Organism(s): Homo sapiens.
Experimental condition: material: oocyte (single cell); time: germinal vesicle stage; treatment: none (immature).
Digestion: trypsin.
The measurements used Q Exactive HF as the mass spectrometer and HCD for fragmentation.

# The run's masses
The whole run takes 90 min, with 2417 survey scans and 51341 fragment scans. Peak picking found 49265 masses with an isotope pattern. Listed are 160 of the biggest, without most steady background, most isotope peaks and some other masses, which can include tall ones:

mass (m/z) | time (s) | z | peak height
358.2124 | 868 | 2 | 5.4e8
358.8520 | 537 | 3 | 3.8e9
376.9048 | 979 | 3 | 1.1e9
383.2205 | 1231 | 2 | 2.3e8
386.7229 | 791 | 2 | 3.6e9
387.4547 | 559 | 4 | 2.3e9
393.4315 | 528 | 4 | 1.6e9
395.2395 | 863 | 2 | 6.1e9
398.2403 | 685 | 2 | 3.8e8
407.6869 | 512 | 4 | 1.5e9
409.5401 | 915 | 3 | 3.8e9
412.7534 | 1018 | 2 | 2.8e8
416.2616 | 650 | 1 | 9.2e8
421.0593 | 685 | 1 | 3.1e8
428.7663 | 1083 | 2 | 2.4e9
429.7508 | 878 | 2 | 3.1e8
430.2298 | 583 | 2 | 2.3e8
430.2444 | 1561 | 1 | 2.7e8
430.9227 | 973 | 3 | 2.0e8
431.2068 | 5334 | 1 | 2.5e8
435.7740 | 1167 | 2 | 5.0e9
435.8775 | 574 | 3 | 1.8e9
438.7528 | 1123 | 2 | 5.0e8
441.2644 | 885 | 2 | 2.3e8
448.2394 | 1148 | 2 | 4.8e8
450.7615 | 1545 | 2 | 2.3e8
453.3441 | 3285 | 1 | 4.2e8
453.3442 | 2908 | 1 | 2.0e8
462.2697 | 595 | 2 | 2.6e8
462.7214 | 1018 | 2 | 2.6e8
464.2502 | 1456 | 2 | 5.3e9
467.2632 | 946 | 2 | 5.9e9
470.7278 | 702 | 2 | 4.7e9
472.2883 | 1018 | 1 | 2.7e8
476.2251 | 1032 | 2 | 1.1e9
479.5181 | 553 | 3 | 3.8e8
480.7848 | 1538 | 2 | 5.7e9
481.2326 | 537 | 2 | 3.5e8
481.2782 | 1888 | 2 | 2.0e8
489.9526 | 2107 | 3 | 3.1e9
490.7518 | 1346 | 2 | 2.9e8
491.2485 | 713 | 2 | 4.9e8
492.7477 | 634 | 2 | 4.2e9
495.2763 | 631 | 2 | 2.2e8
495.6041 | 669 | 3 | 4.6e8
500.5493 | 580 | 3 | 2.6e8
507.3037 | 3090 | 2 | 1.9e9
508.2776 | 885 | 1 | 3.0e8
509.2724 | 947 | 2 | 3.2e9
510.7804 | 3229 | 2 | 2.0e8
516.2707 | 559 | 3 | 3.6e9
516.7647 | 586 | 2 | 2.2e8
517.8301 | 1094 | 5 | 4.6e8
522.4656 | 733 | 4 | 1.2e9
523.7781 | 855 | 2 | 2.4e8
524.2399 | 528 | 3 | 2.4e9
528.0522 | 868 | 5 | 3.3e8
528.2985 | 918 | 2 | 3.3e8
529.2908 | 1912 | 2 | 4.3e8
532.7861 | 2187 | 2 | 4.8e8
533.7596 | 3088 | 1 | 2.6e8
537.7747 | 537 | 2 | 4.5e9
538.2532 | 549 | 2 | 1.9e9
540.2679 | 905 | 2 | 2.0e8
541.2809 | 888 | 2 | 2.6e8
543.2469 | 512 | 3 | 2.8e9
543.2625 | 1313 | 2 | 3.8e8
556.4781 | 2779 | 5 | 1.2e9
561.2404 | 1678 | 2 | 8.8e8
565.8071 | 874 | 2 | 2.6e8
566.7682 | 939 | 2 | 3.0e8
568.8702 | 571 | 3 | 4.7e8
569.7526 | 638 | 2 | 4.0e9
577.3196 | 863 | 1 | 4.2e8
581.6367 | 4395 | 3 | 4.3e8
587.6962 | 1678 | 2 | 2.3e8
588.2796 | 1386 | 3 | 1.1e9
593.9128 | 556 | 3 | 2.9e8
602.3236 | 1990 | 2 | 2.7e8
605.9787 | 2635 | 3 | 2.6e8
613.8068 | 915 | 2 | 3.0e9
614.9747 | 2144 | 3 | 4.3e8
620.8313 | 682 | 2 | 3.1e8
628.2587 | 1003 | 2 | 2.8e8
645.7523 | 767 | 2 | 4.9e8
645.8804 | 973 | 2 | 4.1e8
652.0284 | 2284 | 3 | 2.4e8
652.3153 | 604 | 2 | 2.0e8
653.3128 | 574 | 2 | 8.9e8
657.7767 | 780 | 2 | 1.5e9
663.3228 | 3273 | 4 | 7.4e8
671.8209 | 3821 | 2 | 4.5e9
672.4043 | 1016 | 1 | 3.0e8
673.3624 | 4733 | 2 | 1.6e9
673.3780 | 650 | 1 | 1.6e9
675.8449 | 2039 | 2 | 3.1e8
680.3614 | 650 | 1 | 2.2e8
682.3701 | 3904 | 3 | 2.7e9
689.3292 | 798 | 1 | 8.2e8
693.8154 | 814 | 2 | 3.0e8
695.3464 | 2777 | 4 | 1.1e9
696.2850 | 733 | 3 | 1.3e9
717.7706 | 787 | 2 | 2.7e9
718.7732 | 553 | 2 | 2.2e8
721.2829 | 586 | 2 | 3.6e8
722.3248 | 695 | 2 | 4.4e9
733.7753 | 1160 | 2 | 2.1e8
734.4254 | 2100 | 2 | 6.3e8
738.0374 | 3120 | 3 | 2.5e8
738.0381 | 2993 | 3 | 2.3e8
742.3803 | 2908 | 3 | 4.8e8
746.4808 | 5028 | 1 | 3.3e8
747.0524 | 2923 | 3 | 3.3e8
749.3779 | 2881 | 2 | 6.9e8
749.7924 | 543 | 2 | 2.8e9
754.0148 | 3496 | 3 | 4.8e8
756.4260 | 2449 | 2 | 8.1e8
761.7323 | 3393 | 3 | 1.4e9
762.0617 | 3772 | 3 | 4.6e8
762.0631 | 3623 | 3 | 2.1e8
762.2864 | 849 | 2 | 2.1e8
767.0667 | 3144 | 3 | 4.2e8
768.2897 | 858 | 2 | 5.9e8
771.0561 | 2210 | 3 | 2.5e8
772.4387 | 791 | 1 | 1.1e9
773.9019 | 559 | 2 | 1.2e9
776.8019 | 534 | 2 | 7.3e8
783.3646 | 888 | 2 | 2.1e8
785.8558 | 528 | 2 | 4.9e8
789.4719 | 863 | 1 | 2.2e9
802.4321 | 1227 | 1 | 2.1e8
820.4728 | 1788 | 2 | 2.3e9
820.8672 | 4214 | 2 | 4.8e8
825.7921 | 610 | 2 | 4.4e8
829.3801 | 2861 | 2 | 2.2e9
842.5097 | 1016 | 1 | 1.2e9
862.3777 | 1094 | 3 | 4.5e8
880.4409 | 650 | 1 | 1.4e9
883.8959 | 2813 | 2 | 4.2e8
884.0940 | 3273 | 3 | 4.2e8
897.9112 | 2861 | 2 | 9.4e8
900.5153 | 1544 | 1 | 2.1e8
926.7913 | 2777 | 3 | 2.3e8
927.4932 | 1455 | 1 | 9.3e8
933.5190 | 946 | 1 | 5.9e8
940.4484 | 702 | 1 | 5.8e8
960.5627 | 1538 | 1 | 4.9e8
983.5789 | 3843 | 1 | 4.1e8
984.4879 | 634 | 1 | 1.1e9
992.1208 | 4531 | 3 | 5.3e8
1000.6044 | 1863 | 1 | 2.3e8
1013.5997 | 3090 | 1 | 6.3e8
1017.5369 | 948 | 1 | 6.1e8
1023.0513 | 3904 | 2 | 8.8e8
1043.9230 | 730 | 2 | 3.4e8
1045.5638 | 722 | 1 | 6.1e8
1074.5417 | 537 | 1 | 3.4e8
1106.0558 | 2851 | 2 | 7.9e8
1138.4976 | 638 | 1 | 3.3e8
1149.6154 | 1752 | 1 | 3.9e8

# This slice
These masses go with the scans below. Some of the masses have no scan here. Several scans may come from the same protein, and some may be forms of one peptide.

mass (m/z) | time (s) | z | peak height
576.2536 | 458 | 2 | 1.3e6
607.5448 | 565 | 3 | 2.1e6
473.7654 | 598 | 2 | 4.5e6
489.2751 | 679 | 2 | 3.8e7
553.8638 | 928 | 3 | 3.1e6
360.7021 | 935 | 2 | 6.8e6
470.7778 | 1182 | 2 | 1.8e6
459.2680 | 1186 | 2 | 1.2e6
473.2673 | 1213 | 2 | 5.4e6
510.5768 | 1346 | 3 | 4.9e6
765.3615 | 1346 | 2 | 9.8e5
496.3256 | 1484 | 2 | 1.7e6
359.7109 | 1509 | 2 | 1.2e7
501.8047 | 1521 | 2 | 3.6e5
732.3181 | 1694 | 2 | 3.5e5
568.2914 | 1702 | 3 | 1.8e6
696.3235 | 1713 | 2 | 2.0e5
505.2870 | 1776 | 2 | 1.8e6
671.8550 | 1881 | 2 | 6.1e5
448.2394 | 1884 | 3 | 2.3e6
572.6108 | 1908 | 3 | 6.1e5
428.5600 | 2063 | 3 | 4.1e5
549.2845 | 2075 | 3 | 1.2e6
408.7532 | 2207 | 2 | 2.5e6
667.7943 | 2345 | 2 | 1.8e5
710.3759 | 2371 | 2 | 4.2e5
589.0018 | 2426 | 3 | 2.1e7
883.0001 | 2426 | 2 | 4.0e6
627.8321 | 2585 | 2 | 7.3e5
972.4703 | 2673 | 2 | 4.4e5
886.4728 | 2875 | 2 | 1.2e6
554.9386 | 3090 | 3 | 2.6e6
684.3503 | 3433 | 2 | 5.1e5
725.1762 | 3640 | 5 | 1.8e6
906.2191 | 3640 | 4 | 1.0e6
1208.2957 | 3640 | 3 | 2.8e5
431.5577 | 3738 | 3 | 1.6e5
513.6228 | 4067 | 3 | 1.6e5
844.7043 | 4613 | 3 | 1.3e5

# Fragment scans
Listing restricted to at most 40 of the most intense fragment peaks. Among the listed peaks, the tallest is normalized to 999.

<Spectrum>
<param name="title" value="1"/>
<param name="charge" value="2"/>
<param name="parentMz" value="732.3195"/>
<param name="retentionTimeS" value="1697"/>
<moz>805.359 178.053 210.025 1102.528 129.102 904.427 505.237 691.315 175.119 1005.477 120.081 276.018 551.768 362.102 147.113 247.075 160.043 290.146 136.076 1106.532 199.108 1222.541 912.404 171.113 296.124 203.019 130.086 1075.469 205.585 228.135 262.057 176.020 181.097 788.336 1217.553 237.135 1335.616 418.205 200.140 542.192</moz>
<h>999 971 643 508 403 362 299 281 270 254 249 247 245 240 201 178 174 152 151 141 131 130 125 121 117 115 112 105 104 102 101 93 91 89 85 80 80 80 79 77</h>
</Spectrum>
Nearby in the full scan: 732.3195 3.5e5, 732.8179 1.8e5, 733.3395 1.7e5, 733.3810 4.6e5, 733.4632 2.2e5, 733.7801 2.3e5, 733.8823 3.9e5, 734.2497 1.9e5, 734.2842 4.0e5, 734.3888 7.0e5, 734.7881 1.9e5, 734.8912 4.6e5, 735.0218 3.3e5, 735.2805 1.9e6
Candidate sequences:
1. MDDPTVNWSNER (0.99)
From: Eukaryotic peptide chain release factor GTP-binding subunit ERF3A (GSPT1, P15170)
Fragment ions: int. PT-28 171.113; y1 175.119; int. PT-18 181.097; int. PT 199.108; b2 247.075; b3 362.102; y3 418.205; y4 505.237; b5-18 542.192; y9^2+ 551.768; y5 691.315; y6-17 788.336; y6 805.359; y7 904.427; y8 1005.477; y9 1102.528; y10 1217.553

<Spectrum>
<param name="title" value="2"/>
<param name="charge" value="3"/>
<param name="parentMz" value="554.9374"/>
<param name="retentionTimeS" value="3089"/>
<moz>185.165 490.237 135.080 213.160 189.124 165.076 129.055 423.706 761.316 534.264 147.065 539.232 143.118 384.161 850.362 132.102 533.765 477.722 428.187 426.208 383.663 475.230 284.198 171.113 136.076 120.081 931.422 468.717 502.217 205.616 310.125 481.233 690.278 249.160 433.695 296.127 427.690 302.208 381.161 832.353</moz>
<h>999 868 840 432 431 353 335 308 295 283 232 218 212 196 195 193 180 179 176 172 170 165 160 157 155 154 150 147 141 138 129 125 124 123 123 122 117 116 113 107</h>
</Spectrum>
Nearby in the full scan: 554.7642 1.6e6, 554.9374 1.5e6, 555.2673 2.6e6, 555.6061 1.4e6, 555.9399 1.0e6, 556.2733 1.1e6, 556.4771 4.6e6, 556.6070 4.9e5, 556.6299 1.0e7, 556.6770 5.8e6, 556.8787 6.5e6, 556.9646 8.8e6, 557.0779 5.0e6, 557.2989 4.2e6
Candidate sequences: no confident match

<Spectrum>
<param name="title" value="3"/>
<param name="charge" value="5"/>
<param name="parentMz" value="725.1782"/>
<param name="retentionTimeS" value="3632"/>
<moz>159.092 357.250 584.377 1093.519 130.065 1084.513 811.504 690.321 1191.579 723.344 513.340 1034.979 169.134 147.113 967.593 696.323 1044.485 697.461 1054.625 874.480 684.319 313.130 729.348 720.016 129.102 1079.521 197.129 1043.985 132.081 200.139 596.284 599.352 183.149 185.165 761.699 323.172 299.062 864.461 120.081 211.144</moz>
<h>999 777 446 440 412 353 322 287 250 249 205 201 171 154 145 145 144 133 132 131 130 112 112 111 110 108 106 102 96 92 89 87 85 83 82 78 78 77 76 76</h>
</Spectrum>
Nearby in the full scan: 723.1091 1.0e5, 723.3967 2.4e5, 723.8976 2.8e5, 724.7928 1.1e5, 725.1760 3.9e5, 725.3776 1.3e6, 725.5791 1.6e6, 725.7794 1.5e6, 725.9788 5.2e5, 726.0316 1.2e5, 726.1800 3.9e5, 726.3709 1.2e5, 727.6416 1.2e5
Candidate sequences:
1. LGIHSESC[Carbamidomethyl]HGLILGEHGDSSVPVWSGVNIAGVPLK (0.90)
From: L-lactate dehydrogenase A-like 6A (LDHAL6A, Q6ZMR3)
Fragment ions: y1-18 129.102; y1 147.113; imm. W 159.092; int. VP-28 169.134; int. PL-28 183.149; int. VP 197.129; int. PL 211.144; y3 357.250; y5 513.340; y6 584.377; b11^2+ 596.284; b20^3+ 696.323; y7 697.461; b21^3+ 729.348; b22^3+ 761.699; y8 811.504; y10 967.593; b20-18^2+ 1034.979; b20^2+ 1043.985; b20^2+ M+1 1044.485; y11 1054.625; b21-18^2+ 1084.513; b21^2+ 1093.519

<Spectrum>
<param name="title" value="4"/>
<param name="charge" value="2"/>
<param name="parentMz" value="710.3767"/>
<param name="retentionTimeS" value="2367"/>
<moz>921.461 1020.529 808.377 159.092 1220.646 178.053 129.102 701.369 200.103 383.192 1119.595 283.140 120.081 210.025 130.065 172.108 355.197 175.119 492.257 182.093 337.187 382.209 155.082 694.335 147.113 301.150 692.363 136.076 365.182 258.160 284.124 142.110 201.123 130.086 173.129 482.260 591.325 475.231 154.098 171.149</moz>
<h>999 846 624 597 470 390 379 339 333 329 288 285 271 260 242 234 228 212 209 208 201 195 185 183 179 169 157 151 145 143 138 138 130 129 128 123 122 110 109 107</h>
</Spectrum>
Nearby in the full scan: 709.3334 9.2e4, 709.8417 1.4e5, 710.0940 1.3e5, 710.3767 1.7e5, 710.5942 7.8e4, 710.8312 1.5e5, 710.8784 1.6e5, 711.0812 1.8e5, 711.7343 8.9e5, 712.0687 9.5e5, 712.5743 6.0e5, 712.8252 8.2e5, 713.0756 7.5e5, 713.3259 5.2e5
Candidate sequences:
1. QATVVLNCVGPYR (0.99)
From: Saccharopine dehydrogenase-like oxidoreductase (SCCPDH, Q8NBX0)
Fragment ions: imm. Y 136.076; int. GP 155.082; a2 172.108; int. TV-28 173.129; y1 175.119; b2-18 182.093; b2 200.103; int. TV 201.123; b3-18 283.140; b3-17 284.124; b3 301.150; b4-18 382.209; b4-17 383.192; y4-17 475.231; b5-17 482.260; y4 492.257; y5 591.325; y6 694.335; precursor-18^2+ 701.369; y7 808.377; y8 921.461; y9 1020.529; y10 1119.595; y11 1220.646

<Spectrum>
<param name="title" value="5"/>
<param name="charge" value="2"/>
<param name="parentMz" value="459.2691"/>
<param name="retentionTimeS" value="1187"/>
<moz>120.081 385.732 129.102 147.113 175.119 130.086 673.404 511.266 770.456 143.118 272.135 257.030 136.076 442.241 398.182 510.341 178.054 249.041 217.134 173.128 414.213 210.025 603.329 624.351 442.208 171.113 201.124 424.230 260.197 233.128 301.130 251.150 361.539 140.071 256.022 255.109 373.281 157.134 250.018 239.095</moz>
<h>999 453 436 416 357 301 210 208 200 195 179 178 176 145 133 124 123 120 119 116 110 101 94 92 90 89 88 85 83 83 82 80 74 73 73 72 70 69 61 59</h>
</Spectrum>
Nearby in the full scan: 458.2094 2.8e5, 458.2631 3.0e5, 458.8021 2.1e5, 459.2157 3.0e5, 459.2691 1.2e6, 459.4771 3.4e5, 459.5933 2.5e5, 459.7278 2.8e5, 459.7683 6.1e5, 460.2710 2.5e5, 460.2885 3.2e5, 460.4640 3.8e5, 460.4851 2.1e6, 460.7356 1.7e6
Candidate sequences:
1. FPYHLIK (0.99)
From: Gametocyte-specific factor 1 (GTSF1, Q8WW33)
Fragment ions: imm. F 120.081; y1-18 129.102; y1-17 130.086; imm. Y 136.076; y1 147.113; a2 217.134; int. HL 251.150; y2 260.197; int. YH 301.130; y3 373.281; y6^2+ 385.732; int. PYH 398.182; int. YHL 414.213; y4 510.341; int. PYHL 511.266; int. PYHLI 624.351; y5 673.404; y6 770.456

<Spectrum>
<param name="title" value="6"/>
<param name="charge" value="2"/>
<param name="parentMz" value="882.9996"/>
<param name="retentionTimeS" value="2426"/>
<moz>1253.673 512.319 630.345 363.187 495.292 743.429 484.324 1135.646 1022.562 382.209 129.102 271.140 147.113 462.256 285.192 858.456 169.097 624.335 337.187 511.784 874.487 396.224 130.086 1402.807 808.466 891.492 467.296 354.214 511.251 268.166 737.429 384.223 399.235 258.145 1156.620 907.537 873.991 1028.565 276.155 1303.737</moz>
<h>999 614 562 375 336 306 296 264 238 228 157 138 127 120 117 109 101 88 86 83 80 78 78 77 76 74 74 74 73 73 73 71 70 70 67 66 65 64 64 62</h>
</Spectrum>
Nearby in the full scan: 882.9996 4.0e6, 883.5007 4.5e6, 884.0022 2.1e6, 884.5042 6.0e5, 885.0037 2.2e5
Candidate sequences:
1. KGVNLPGAAVDLPAVSEK (0.99)
From: Pyruvate kinase PKM (PKM, P14618)
Fragment ions: y1-18 129.102; y1-17 130.086; y1 147.113; b2-17 169.097; y2-18 258.145; b3-17 268.166; int. GVN 271.140; y2 276.155; b3 285.192; y3 363.187; b4-17 382.209; int. GVNL 384.223; b9-17^2+ 396.224; b4 399.235; y4 462.256; a5 484.324; b5-17 495.292; int. PGAAVD 511.251; b11^2+ 511.784; b5 512.319; y6 630.345; b8 737.429; y7 743.429; b9 808.466; y8 858.456; precursor-18^2+ 873.991; precursor-17^2+ 874.487; b10 907.537; b11 1022.562; y10 1028.565; b12 1135.646; y12 1156.620; y13 1253.673; b14 1303.737; b15 1402.807

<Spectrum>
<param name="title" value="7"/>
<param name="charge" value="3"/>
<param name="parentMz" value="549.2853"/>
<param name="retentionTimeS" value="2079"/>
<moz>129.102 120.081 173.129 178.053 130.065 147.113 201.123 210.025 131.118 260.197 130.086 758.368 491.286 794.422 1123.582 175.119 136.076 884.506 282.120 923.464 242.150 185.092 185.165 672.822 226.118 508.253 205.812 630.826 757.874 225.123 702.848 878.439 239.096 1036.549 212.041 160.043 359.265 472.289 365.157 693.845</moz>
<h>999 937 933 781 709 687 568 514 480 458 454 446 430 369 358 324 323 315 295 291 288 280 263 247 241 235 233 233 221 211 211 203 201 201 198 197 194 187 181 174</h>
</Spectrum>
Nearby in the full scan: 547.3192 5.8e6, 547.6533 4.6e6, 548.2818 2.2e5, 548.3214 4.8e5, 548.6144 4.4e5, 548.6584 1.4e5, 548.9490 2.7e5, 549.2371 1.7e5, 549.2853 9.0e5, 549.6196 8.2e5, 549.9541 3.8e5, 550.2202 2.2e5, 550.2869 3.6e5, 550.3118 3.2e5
Candidate sequences:
1. IQSGHSLEGCFQVIK (0.99)
From: Ubiquitin-like modifier-activating enzyme 6 (UBA6, A0AVT1)
Fragment ions: imm. F 120.081; y1-18 129.102; y1-17 130.086; y1 147.113; b2-17 225.123; b2 242.150; y2 260.197; int. SGH 282.120; y3 359.265; y11^2+ 630.826; y13-18^2+ 693.845; y13^2+ 702.848; y14-18^2+ 757.874; y14-17^2+ 758.368; y7 794.422; y8 923.464; y9 1036.549; y10 1123.582

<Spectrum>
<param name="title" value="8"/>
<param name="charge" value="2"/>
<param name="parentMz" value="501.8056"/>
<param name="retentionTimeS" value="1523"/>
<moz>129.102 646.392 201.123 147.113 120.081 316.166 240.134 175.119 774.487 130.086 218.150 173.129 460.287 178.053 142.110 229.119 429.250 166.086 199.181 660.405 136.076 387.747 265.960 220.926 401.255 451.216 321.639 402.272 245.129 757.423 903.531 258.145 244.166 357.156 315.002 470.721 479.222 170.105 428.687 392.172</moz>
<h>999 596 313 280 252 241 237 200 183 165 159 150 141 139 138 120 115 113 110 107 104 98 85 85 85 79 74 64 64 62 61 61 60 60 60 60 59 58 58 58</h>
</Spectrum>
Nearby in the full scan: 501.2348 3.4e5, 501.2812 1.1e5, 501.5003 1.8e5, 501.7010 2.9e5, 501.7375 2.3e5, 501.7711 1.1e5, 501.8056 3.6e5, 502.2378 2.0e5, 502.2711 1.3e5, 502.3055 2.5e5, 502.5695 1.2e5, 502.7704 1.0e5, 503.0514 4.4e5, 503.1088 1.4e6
Candidate sequences:
1. VEKPFAIAK (0.99)
From: Peptidyl-prolyl cis-trans isomerase B (PPIB, P23284)
Fragment ions: imm. F 120.081; y1-18 129.102; y1-17 130.086; y1 147.113; a2 201.123; y2 218.150; b2 229.119; int. PFA 316.166; y7^2+ 387.747; y4 402.272; int. PFAI 429.250; y6 646.392; y7 774.487; y8 903.531

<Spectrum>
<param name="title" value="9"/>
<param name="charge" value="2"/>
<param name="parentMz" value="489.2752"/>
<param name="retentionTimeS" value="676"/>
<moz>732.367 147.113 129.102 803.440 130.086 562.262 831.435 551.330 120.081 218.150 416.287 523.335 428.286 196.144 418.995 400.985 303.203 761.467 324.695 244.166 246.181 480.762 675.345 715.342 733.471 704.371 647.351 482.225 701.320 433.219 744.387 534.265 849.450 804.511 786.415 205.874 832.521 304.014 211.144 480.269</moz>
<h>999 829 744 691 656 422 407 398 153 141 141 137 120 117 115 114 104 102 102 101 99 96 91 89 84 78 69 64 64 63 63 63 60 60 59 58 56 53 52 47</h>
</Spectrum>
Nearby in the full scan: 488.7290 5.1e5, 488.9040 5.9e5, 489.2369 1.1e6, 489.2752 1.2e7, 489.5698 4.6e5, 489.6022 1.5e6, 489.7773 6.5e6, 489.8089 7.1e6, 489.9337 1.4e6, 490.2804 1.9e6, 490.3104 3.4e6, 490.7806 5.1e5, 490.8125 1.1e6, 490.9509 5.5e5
Candidate sequences:
1. RFEELGVK (0.99)
From: Lactoylglutathione lyase (GLO1, Q04760)
Fragment ions: imm. F 120.081; y1-18 129.102; y1-17 130.086; y1 147.113; y2 246.181; y3 303.203; y4 416.287; b3 433.219; precursor-18^2+ 480.269; precursor-17^2+ 480.762; a4 534.265; b4 562.262; a5 647.351; b5 675.345; a6 704.371; b6-17 715.342; b6 732.367; a7 803.440; b7 831.435

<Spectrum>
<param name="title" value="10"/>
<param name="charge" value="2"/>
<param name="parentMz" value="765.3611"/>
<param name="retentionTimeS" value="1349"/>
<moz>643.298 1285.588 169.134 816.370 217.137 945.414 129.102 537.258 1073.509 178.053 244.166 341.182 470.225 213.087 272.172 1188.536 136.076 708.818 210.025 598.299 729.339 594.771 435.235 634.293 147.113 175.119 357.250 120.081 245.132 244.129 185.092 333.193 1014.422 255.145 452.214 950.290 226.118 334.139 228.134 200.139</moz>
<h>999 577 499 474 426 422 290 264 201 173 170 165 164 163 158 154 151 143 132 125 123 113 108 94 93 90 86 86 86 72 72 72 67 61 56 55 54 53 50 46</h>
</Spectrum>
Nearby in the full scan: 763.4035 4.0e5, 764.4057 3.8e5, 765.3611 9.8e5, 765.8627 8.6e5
Candidate sequences:
1. LMPDKESMYYPR (0.99)
From: Ganglioside-induced differentiation-associated protein 1 (GDAP1, Q8TB36)
Fragment ions: imm. Y 136.076; y1 175.119; int. PD-28 185.092; int. PD 213.087; a2 217.137; int. DK 244.129; b2 245.132; y2-17 255.145; y2 272.172; int. PDK 341.182; y3 435.235; int. PDKE 470.225; y8^2+ 537.258; y9^2+ 594.771; y4 598.299; y10-18^2+ 634.293; y10^2+ 643.298; y11^2+ 708.818; y5 729.339; y6 816.370; y7 945.414; y8 1073.509; y9 1188.536; y10 1285.588

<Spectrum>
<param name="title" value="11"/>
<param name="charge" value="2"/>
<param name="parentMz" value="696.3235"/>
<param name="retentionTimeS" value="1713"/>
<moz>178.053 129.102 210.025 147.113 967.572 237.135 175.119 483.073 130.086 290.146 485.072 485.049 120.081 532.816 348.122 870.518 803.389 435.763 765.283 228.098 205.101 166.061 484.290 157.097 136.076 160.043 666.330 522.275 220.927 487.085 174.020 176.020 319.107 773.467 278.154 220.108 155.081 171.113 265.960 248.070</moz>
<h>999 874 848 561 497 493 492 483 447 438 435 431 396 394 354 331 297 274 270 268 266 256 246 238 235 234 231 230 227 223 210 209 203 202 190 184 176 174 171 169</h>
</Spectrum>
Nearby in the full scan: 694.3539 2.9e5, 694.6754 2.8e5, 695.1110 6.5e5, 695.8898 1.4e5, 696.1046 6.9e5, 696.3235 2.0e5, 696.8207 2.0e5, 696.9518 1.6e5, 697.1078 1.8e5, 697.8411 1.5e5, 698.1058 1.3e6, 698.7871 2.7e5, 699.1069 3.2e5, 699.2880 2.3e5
Candidate sequences:
1. TMDLQHGSPFMK (0.99)
From: L-lactate dehydrogenase A-like 6A (LDHAL6A, Q6ZMR3)
Fragment ions: imm. F 120.081; y1-18 129.102; y1-17 130.086; y1 147.113; a2 205.101; y2 278.154; b3 348.122; y4 522.275; y6 666.330; y7 803.389

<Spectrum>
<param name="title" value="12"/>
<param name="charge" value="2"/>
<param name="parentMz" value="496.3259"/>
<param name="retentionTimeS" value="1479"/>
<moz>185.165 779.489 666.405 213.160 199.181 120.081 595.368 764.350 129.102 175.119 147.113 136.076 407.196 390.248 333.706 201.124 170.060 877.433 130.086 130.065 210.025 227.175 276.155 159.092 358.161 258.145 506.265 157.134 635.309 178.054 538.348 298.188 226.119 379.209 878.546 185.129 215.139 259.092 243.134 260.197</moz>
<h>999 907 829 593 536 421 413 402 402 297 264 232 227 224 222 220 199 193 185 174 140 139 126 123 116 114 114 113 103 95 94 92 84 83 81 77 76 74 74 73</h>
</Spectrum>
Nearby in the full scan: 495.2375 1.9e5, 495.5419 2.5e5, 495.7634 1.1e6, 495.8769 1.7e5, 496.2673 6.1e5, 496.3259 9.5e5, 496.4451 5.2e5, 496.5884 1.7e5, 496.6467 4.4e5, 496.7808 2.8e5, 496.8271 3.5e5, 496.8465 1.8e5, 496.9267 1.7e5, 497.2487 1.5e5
Candidate sequences:
1. LVIAGHLLR (0.99)
From: Short-chain specific acyl-CoA dehydrogenase, mitochondrial (ACADS, P16219)
Fragment ions: int. IA-28 157.134; y1 175.119; int. IA 185.129; a2 185.165; b2 213.160; y5^2+ 298.188; y6^2+ 333.706; int. IAGH 379.209; y7^2+ 390.248; y4 538.348; y5 595.368; y6 666.405; y7 779.489
Apparently also in the isolation window: ILEEVMEK/2 at m/z 495.76, with y1 147.113; b2 227.175; y2 276.155; y3 407.196; y4 506.265; y5 635.309; y6 764.350; y7 877.433

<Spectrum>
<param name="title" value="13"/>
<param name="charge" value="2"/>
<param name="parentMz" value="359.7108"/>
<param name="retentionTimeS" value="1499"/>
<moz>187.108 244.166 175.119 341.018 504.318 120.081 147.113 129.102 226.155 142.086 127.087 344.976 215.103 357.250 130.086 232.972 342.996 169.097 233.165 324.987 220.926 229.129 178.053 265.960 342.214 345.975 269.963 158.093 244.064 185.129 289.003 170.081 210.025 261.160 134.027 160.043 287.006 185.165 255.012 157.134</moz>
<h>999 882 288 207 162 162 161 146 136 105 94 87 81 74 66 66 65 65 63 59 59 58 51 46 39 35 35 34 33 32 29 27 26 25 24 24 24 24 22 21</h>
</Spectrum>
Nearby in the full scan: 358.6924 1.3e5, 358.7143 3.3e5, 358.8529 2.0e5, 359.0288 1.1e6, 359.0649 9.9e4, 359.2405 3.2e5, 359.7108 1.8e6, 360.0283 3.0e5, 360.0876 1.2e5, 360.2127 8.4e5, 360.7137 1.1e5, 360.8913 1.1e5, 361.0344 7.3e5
Candidate sequences: unidentified

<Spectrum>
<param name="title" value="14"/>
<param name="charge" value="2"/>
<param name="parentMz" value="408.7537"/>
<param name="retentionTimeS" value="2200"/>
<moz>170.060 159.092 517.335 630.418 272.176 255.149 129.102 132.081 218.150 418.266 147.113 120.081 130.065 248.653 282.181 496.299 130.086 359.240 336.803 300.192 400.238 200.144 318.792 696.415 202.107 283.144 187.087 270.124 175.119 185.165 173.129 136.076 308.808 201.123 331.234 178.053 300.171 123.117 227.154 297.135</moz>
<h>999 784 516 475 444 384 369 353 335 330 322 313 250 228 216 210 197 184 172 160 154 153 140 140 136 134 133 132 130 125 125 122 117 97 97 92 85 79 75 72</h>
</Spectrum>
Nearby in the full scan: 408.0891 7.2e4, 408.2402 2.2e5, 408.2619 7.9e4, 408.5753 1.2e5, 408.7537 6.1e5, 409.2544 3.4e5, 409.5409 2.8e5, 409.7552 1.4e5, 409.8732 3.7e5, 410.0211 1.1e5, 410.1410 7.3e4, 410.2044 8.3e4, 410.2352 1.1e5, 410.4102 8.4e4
Candidate sequences:
1. WLVSLAK (0.99)
From: Eukaryotic translation initiation factor 4E type 1B (EIF4E1B, A6NMX2)
Fragment ions: y1-18 129.102; y1-17 130.086; y1 147.113; imm. W 159.092; y2-17 201.123; y2 218.150; a2 272.176; int. LVS-18 282.181; b2 300.171; int. LVS 300.192; y3 331.234; precursor-17^2+ 400.238; y4 418.266; y5 517.335; y6 630.418

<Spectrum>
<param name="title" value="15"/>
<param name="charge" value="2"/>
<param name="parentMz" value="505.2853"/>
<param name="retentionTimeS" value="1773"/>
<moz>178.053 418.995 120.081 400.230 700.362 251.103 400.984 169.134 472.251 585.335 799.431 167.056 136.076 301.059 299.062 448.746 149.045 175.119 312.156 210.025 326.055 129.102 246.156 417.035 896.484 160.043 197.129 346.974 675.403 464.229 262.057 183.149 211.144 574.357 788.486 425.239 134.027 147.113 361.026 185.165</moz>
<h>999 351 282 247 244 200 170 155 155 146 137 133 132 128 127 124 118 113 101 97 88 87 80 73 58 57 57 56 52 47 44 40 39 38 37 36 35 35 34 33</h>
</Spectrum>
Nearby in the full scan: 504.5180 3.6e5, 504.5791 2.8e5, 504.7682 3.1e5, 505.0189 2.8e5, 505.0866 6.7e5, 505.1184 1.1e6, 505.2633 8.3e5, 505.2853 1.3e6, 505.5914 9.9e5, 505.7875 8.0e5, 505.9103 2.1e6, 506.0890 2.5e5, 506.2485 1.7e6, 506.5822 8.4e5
Candidate sequences:
1. IPVDLPEAR (0.90)
From: Interleukin-17B (IL17B, Q9UHF5)
Fragment ions: y1 175.119; a2 183.149; b2 211.144; y2 246.156; int. PVD 312.156; b4 425.239; y8^2+ 448.746; y4 472.251; y5 585.335; y6 700.362; y7 799.431; y8 896.484

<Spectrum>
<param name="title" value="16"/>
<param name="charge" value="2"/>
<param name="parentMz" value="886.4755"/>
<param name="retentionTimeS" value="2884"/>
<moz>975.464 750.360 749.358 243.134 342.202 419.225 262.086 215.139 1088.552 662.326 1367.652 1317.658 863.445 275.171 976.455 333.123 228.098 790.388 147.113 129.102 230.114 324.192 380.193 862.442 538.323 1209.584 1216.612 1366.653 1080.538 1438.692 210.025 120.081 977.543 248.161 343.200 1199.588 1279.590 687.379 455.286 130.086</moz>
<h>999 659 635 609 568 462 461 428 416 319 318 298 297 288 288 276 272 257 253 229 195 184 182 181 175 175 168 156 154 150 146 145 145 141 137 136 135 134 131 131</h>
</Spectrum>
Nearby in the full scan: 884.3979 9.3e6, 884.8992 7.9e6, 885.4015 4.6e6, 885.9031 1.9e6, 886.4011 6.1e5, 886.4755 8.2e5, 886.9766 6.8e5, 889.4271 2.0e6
Candidate sequences:
1. EIVLTQIGQCGNQIGAK (0.99)
From: Tubulin beta-8 chain (TUBB8, Q3ZCM7)
Fragment ions: y1-18 129.102; y1-17 130.086; y1 147.113; a2 215.139; int. TQ 230.114; b2 243.134; y3 275.171; b3-18 324.192; b3 342.202; int. LTQ 343.200; b4 455.286; b5-18 538.323; y7 687.379; y8 790.388; y10 975.464; y11 1088.552; y12-17 1199.588; y12 1216.612; y13 1317.658; b13-17 1367.652

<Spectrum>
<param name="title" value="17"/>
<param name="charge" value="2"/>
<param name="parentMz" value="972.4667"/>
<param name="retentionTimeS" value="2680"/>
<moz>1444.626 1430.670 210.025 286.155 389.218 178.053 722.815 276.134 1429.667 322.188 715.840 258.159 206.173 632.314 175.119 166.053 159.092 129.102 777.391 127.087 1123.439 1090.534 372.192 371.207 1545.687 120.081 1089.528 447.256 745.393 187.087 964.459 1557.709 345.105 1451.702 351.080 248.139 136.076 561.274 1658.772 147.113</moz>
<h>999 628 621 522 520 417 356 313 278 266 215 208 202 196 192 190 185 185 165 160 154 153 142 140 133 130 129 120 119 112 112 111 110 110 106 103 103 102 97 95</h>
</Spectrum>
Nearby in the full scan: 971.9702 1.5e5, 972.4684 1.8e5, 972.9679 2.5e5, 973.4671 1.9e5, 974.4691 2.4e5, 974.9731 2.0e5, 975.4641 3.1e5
Candidate sequences:
1. VWLDPN[Deamidated]ETNEIANANSR (0.90)
From: Large ribosomal subunit protein eL19 (RPL19, P84098)
Fragment ions: imm. W 159.092; y1 175.119; a2 258.159; b2 286.155; y5 561.274; y6 632.314; y13^2+ 715.840; y7 745.393; y10 1089.528; y10 M+1 1090.534; y13 1430.670; y14 1545.687; y15 1658.772

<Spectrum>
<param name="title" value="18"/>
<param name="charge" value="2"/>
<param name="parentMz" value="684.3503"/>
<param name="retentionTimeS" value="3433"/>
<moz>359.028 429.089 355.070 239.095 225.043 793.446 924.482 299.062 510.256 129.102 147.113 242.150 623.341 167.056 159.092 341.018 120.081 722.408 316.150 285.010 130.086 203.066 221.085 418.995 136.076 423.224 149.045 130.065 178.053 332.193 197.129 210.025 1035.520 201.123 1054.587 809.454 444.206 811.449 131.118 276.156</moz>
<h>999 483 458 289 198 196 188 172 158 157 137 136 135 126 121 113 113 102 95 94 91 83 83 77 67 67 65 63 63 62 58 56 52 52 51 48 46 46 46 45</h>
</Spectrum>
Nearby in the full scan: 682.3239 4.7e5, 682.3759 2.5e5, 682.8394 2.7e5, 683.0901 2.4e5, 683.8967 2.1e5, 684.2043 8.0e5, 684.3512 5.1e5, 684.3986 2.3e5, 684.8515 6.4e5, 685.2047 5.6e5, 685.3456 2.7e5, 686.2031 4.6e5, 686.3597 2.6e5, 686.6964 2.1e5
Candidate sequences:
1. SDLQMAVLSFEK (0.99)
From: Ubiquitin-like modifier-activating enzyme 6 (UBA6, A0AVT1)
Fragment ions: imm. F 120.081; y1-18 129.102; y1-17 130.086; y1 147.113; b2 203.066; y2 276.156; b3 316.150; y3 423.224; b4 444.206; y4 510.256; y5 623.341; y6 722.408; y7 793.446; y8 924.482; y9-17 1035.520

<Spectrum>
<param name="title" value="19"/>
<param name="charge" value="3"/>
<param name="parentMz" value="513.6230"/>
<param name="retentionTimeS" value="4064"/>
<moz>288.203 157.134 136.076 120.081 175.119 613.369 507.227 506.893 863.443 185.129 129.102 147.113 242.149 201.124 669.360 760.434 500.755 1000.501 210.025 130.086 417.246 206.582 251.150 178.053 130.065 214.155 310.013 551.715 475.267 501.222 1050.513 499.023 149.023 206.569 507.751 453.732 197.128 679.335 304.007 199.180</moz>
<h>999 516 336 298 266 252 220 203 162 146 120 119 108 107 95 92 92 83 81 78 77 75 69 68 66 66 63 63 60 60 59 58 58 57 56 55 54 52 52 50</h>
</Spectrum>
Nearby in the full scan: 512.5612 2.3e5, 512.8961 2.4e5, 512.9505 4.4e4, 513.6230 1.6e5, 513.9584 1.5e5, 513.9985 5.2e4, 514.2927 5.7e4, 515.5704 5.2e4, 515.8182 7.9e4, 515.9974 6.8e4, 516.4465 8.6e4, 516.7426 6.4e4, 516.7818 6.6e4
Candidate sequences:
1. ALQLLHCFPLDIR (0.99)
From: Ubiquitin-like modifier-activating enzyme 6 (UBA6, A0AVT1)
Fragment ions: imm. F 120.081; a2 157.134; y1 175.119; b2 185.129; int. LQ-28 214.155; int. LQ 242.149; int. LH 251.150; y2 288.203; y8^2+ 500.755; y5 613.369; y11-17^2+ 669.360; y6 760.434; y7 863.443; y8 1000.501

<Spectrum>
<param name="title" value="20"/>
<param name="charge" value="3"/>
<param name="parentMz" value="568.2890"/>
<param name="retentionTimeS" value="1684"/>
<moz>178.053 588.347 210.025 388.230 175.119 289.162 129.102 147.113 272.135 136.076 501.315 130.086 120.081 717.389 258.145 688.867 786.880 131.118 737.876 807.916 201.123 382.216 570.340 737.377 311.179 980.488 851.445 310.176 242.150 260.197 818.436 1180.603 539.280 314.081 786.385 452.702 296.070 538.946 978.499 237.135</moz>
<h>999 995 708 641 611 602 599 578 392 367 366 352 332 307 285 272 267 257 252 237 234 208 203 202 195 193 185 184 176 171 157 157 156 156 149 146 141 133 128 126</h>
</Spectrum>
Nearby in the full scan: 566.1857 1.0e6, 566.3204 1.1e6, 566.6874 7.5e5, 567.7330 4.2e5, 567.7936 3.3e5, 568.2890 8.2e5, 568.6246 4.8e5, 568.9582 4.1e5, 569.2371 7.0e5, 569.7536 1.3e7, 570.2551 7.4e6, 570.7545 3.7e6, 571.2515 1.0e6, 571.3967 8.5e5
Against scan 7, the neutral mass is about 57.01 Da heavier. Shared peaks include that scan's b2, y1 and y2. Shifted by that mass: scan 7's y7 to 851.445, y8 to 980.488, y10 to 1180.603.
Candidate sequences:
1. IQSGHSLEGC[Carbamidomethyl]FQVIK (0.90)
From: Ubiquitin-like modifier-activating enzyme 6 (UBA6, A0AVT1)
Fragment ions: imm. F 120.081; y1-18 129.102; y1-17 130.086; y1 147.113; b2 242.150; y2 260.197; y14-18^2+ 786.385; y14-17^2+ 786.880; y7 851.445; y8 980.488; y10 1180.603

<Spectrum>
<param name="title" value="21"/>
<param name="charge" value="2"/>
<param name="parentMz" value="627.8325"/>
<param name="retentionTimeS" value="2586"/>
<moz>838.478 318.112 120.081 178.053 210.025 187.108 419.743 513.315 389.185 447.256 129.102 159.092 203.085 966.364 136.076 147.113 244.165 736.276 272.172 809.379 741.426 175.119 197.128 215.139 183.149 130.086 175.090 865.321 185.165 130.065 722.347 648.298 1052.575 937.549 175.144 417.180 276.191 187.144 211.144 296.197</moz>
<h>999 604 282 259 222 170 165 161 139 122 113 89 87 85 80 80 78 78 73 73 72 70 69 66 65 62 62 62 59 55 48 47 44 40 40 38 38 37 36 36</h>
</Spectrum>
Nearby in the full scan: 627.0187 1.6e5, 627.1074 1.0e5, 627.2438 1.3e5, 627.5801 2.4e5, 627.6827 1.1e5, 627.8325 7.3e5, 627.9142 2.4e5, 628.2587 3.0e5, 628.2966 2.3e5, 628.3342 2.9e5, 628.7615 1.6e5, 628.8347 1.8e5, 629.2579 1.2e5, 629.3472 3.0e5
Candidate sequences:
1. VCDVPLDQLPR (0.99)
From: Bisphosphoglycerate mutase (BPGM, P07738)
Fragment ions: a2 175.090; y1 175.119; int. PL-28 183.149; int. VP 197.128; b2 203.085; int. PL 211.144; y2 272.172; b3 318.112; a4 389.185; b4 417.180; y7^2+ 419.743; y4 513.315; y6 741.426; y7 838.478; y8 937.549; y9 1052.575

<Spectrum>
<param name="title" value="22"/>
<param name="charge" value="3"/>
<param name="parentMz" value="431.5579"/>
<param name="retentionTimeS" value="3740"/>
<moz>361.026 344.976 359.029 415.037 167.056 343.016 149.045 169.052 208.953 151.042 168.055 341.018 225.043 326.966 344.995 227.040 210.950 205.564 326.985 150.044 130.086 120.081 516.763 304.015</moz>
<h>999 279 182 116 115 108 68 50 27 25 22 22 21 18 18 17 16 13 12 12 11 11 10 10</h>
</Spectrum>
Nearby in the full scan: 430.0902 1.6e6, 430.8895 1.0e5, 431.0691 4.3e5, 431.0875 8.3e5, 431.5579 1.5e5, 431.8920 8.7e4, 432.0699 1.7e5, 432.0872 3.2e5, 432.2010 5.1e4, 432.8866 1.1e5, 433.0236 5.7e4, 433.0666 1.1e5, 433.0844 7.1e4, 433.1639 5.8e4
Candidate sequences: unidentified

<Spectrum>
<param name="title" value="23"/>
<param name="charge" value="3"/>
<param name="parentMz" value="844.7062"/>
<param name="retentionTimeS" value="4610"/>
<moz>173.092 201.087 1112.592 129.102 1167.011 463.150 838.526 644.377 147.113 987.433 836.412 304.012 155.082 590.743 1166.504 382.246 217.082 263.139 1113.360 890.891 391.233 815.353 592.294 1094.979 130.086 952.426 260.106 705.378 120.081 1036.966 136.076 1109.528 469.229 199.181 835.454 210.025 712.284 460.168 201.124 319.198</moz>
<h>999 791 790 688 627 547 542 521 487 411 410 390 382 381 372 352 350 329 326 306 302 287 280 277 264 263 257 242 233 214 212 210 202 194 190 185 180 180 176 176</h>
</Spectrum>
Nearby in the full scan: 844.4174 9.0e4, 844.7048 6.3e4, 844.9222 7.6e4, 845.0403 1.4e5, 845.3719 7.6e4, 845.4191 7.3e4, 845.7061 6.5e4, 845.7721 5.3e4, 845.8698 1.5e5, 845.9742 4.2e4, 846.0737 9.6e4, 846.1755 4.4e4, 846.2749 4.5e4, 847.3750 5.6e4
Candidate sequences:
1. AEGSDVANAVLDGADC[Carbamidomethyl]IMLSGETAK with a potassium ion in place of a proton (+37.956 Da); the site is not settled (0.40)
From: Pyruvate kinase PKM (PKM, P14618), if the peptide is right
Fragment ions: y1-18 129.102; y1-17 130.086; y1 147.113; a2 173.092; b2 201.087; y2-17 201.124; y3 319.198; b5 460.168; y6 592.294; y7 705.378; b9 815.353; y8 836.412; y19^2+ 987.433; y20^2+ 1036.966; y10 1109.528; y23^2+ 1166.504; y23^2+ M+1 1167.011

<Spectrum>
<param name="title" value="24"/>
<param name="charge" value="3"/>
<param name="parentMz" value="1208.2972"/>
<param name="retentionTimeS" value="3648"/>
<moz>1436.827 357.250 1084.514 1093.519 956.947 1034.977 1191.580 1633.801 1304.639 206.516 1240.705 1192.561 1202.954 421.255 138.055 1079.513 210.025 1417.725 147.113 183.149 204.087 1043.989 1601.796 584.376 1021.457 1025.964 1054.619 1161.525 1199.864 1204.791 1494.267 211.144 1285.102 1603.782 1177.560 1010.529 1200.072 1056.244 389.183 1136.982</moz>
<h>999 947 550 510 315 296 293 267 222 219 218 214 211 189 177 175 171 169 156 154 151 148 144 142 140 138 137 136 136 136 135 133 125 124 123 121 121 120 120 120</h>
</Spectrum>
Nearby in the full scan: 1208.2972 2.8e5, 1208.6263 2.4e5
Candidate sequences:
1. LGIHSESC[Carbamidomethyl]HGLILGEHGDSSVPVWSGVNIAGVPLK with an M+1 precursor (0.90)
From: L-lactate dehydrogenase A-like 6A (LDHAL6A, Q6ZMR3)
Fragment ions: y1 147.113; int. PL-28 183.149; int. PL 211.144; y3 357.250; b4 421.255; y6 584.376; b18^2+ 956.947; b9 1021.457; b20-18^2+ 1034.977; b20^2+ 1043.989; y11 1054.619; b21-18^2+ 1084.514; b21^2+ 1093.519; y12 1240.705; b12 1304.639; b13 1417.725; y14 1436.827; b15 1603.782

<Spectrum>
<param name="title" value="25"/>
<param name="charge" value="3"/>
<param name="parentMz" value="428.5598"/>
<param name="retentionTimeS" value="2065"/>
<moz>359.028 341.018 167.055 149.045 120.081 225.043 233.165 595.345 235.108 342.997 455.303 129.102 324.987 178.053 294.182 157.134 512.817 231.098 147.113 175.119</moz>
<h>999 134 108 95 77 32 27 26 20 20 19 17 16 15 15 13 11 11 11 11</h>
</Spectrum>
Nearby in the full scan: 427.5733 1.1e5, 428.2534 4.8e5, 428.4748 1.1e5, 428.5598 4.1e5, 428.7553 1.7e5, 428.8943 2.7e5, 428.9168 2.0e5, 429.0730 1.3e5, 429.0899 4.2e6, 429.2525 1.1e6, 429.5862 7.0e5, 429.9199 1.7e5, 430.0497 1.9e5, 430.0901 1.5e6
Candidate sequences:
1. DFTELPHSPLK (0.60)
From: WD repeat, SAM and U-box domain-containing protein 1 (WDSUB1, Q8N9V3), if the peptide is right
Fragment ions: imm. F 120.081; y1-18 129.102; y1 147.113; a2 235.108

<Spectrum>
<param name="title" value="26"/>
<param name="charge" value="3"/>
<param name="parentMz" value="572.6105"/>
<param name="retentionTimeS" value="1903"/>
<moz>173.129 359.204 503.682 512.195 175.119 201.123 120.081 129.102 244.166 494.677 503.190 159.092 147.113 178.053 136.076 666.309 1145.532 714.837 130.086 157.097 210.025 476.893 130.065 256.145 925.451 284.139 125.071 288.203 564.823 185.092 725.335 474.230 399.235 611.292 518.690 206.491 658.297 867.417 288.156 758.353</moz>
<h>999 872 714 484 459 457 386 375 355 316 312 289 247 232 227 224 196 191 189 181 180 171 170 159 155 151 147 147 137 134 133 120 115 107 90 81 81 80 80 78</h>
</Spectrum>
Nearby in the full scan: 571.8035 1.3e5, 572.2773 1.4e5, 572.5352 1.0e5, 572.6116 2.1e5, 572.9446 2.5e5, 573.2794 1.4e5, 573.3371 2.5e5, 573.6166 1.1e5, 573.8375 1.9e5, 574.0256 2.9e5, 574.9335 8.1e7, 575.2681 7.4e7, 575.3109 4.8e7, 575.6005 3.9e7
Candidate sequences:
1. SLSPWGYSINHDPSR (0.99)
From: Interleukin-17B (IL17B, Q9UHF5)
Fragment ions: imm. Y 136.076; int. SP-28 157.097; imm. W 159.092; a2 173.129; y1 175.119; int. SP 185.092; b2 201.123; int. PW-28 256.145; int. PW 284.139; b3 288.156; y3 359.204; y4 474.230; y12^3+ 476.893; y5 611.292; y11^2+ 666.309; y12^2+ 714.837; y6 725.335; y13^2+ 758.353; y8 925.451; y10 1145.532

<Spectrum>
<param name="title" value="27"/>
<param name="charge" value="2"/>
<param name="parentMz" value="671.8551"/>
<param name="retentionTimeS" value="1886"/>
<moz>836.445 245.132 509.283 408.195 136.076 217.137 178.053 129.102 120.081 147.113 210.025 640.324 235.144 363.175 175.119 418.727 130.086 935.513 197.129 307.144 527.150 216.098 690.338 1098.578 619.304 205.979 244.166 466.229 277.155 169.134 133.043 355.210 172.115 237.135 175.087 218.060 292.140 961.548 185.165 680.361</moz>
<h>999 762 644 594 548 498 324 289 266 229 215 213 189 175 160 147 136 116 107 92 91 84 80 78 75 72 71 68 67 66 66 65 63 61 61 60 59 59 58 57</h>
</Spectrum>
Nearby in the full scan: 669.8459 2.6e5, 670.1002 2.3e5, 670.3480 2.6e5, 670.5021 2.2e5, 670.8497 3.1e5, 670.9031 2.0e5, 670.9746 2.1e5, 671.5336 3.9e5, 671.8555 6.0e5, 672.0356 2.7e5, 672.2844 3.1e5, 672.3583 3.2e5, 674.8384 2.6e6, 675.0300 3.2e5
Candidate sequences:
1. MLYVPVMPGHAK (0.99)
From: Ubiquitin-like modifier-activating enzyme 6 (UBA6, A0AVT1)
Fragment ions: y1-18 129.102; y1-17 130.086; imm. Y 136.076; y1 147.113; int. VP-28 169.134; int. VP 197.129; a2 217.137; b2 245.132; int. LY 277.155; int. PGH 292.140; y3 355.210; int. PGHA 363.175; b3 408.195; y8^2+ 418.727; y5 509.283; int. PVMPGH 619.304; y6 640.324; y8 836.445; y9 935.513; y10 1098.578

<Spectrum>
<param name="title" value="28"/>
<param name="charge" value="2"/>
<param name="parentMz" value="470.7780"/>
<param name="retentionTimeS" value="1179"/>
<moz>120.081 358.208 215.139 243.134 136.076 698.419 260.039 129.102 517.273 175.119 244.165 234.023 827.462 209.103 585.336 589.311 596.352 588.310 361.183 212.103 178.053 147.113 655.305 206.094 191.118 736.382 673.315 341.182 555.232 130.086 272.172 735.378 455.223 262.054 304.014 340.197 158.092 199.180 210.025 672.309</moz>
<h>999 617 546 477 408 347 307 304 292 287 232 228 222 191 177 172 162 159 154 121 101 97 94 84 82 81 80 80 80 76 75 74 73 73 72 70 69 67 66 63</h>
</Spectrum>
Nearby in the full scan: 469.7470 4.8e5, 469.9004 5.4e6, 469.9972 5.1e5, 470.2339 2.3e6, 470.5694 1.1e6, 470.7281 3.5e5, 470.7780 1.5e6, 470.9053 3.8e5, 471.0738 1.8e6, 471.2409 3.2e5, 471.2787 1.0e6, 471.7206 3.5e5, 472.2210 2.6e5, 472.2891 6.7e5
Candidate sequences:
1. IEILNPNK (0.99)
From: Lactoylglutathione lyase (GLO1, Q04760)
Fragment ions: y1-18 129.102; y1-17 130.086; y1 147.113; a2 215.139; b2 243.134; y3-18 340.197; y3-17 341.182; y3 358.208; y4-17 455.223; y5 585.336; y6 698.419; y7 827.462

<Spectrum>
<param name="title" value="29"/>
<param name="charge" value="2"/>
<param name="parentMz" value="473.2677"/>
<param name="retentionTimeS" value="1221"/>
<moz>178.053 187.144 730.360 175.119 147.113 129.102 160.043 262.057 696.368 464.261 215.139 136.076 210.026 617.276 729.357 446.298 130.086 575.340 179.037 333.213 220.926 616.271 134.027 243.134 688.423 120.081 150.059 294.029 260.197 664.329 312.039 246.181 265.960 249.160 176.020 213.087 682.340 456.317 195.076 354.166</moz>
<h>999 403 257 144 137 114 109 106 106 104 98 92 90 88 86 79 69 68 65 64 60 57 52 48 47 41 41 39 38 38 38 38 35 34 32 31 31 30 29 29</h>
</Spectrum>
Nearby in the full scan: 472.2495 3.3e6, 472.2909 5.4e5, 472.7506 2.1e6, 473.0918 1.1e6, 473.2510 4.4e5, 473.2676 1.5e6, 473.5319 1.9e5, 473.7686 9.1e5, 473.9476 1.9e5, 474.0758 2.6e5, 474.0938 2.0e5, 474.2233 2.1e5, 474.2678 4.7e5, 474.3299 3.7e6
Candidate sequences:
1. QELELSVK (0.99)
From: UTP--glucose-1-phosphate uridylyltransferase (UGP2, Q16851)
Fragment ions: y1-18 129.102; y1-17 130.086; y1 147.113; y4-17^2+ 215.139; y2 246.181; y3 333.213; b3-17 354.166; y4 446.298; precursor-18^2+ 464.261; y5 575.340; b6-18 682.340; y6 688.423

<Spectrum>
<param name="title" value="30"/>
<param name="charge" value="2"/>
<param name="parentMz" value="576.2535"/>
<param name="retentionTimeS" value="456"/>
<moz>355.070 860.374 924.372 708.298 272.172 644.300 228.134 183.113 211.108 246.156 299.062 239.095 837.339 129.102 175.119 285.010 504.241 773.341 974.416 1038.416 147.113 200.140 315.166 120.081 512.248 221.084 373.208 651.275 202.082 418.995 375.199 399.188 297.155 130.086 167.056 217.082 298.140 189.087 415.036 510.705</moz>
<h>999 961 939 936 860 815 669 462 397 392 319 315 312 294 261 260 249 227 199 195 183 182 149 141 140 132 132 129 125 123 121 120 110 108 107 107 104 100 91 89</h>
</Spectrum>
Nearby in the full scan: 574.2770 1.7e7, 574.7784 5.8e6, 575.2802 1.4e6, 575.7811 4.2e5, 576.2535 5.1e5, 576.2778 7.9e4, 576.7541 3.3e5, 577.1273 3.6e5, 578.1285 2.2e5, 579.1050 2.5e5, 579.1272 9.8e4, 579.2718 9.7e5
Candidate sequences:
1. LNSEGM[Oxidation]EEAR (0.99)
From: Bisphosphoglycerate mutase (BPGM, P07738)
Fragment ions: y1 175.119; int. SE-28 189.087; a2 200.140; int. NS 202.082; b2-17 211.108; int. SE 217.082; b2 228.134; y2 246.156; b3-18 297.155; b3-17 298.140; b3 315.166; y3 375.199; y4 504.241; y9-18^2+ 510.705; y6-64 644.300; y5 651.275; y6 708.298; y7-64 773.341; y7 837.339; y8-64 860.374; y8 924.372; y9-64 974.416; y9 1038.416

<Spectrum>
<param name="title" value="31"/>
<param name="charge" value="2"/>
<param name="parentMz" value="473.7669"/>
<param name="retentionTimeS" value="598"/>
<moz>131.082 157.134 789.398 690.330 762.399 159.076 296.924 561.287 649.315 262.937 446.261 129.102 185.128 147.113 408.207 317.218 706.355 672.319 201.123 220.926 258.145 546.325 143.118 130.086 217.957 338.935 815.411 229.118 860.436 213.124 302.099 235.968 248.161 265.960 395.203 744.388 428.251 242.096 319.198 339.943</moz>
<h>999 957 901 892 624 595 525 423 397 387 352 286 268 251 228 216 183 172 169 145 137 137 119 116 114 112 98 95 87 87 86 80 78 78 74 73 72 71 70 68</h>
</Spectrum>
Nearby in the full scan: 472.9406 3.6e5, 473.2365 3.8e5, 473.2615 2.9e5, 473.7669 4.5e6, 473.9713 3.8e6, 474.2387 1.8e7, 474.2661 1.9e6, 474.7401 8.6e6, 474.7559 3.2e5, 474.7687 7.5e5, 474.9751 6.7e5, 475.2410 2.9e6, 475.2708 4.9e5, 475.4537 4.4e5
Candidate sequences:
1. AILSNEATK (0.99)
From: Ubiquitin-like modifier-activating enzyme 6 (UBA6, A0AVT1)
Fragment ions: y1-18 129.102; y1-17 130.086; y1 147.113; a2 157.134; b2 185.128; y2 248.161; y3 319.198; int. ILSN 428.251; y6 649.315; y7-18 744.388; y7 762.399

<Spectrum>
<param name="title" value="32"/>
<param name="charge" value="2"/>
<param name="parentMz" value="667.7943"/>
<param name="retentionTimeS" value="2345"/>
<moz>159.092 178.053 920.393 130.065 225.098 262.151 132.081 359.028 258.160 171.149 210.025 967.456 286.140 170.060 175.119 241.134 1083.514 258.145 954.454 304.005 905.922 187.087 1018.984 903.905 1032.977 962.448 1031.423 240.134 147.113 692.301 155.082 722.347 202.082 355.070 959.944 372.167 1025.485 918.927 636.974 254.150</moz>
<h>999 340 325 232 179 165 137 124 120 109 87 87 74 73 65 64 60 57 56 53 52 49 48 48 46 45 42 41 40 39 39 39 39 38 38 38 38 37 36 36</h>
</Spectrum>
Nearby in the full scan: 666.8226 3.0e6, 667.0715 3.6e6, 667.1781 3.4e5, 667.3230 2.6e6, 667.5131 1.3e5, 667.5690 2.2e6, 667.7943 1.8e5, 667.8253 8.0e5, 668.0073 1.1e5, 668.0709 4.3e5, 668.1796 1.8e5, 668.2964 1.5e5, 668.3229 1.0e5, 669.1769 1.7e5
Candidate sequences:
1. DGIQPMWEDSR with an M+1 precursor (0.85)
2. DGIQ[Deamidated]PMWEDSR (0.05)
From: Eukaryotic translation initiation factor 4E type 1B (EIF4E1B, A6NMX2)
Fragment ions, taking the likeliest candidate: imm. W 159.092; y1 175.119; a3 258.145; y2 262.151; b3 286.140; y5 692.301; y7 920.393; y8-17 1031.423

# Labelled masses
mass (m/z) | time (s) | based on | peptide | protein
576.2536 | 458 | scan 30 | LNSEGM[Oxidation]EEAR | BPGM
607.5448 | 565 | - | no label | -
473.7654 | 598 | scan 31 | AILSNEATK | UBA6
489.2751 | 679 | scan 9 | RFEELGVK | GLO1
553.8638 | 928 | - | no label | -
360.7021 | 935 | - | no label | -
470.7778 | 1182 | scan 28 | IEILNPNK | GLO1
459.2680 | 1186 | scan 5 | FPYHLIK | GTSF1
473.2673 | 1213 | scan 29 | QELELSVK | UGP2
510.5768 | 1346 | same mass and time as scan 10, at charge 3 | LMPDKESMYYPR | GDAP1
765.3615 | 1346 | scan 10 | LMPDKESMYYPR | GDAP1
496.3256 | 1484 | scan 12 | LVIAGHLLR | ACADS
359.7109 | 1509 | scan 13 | no label | -
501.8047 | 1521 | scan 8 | VEKPFAIAK | PPIB
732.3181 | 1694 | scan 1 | MDDPTVNWSNER | GSPT1
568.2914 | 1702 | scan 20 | IQSGHSLEGC[Carbamidomethyl]FQVIK | UBA6
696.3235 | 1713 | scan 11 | TMDLQHGSPFMK | LDHAL6A
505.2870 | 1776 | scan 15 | IPVDLPEAR | IL17B
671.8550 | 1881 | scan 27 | MLYVPVMPGHAK | UBA6
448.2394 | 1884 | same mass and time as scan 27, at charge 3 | MLYVPVMPGHAK | UBA6
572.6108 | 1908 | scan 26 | SLSPWGYSINHDPSR | IL17B
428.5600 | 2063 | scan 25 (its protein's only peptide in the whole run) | DFTELPHSPLK (uncertain) | WDSUB1, if the peptide is right (rests on one peptide)
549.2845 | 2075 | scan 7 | IQSGHSLEGCFQVIK | UBA6
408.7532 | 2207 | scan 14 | WLVSLAK | EIF4E1B
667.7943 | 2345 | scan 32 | DGIQPMWEDSR with an M+1 precursor | EIF4E1B
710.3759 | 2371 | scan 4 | QATVVLNCVGPYR | SCCPDH
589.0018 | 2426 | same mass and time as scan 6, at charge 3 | KGVNLPGAAVDLPAVSEK | PKM
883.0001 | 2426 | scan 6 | KGVNLPGAAVDLPAVSEK | PKM
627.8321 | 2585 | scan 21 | VCDVPLDQLPR | BPGM
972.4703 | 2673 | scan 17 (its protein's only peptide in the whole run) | VWLDPN[Deamidated]ETNEIANANSR | RPL19 (rests on one peptide)
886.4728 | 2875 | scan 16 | EIVLTQIGQCGNQIGAK | TUBB8
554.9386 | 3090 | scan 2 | no label | -
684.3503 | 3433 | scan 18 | SDLQMAVLSFEK | UBA6
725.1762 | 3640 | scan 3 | LGIHSESC[Carbamidomethyl]HGLILGEHGDSSVPVWSGVNIAGVPLK | LDHAL6A
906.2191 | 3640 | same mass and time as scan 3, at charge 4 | LGIHSESC[Carbamidomethyl]HGLILGEHGDSSVPVWSGVNIAGVPLK | LDHAL6A
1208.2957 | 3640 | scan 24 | LGIHSESC[Carbamidomethyl]HGLILGEHGDSSVPVWSGVNIAGVPLK with an M+1 precursor | LDHAL6A
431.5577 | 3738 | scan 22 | no label | -
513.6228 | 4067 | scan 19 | ALQLLHCFPLDIR | UBA6
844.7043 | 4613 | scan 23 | AEGSDVANAVLDGADC[Carbamidomethyl]IMLSGETAK + a potassium ion in place of a proton (+37.956 Da) (site open) (only a guess) | PKM, if the peptide is right

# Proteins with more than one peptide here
- Scans 3, 11 and 24: 2 peptides of L-lactate dehydrogenase A-like 6A (LDHAL6A, Q6ZMR3). These scans cover residues 62-73 and 178-212 of its 332 residues.
- Scans 7, 18, 19, 20, 27 and 31: 5 peptides of Ubiquitin-like modifier-activating enzyme 6 (UBA6, A0AVT1). These scans cover residues 673-687, 715-727, 831-851 and 992-1003 of its 1052 residues.
- Scans 9 and 28: 2 peptides of Lactoylglutathione lyase (GLO1, Q04760). These scans cover residues 141-148 and 172-179 of its 184 residues.
- Scans 14 and 32: 2 peptides of Eukaryotic translation initiation factor 4E type 1B (EIF4E1B, A6NMX2). These scans cover residues 121-131 and 138-144 of its 242 residues.
- Scans 15 and 26: 2 peptides of Interleukin-17B (IL17B, Q9UHF5). These scans cover residues 97-120 of its 180 residues.
- Scans 21 and 30: 2 peptides of Bisphosphoglycerate mutase (BPGM, P07738). These scans cover residues 30-39 and 144-154 of its 259 residues.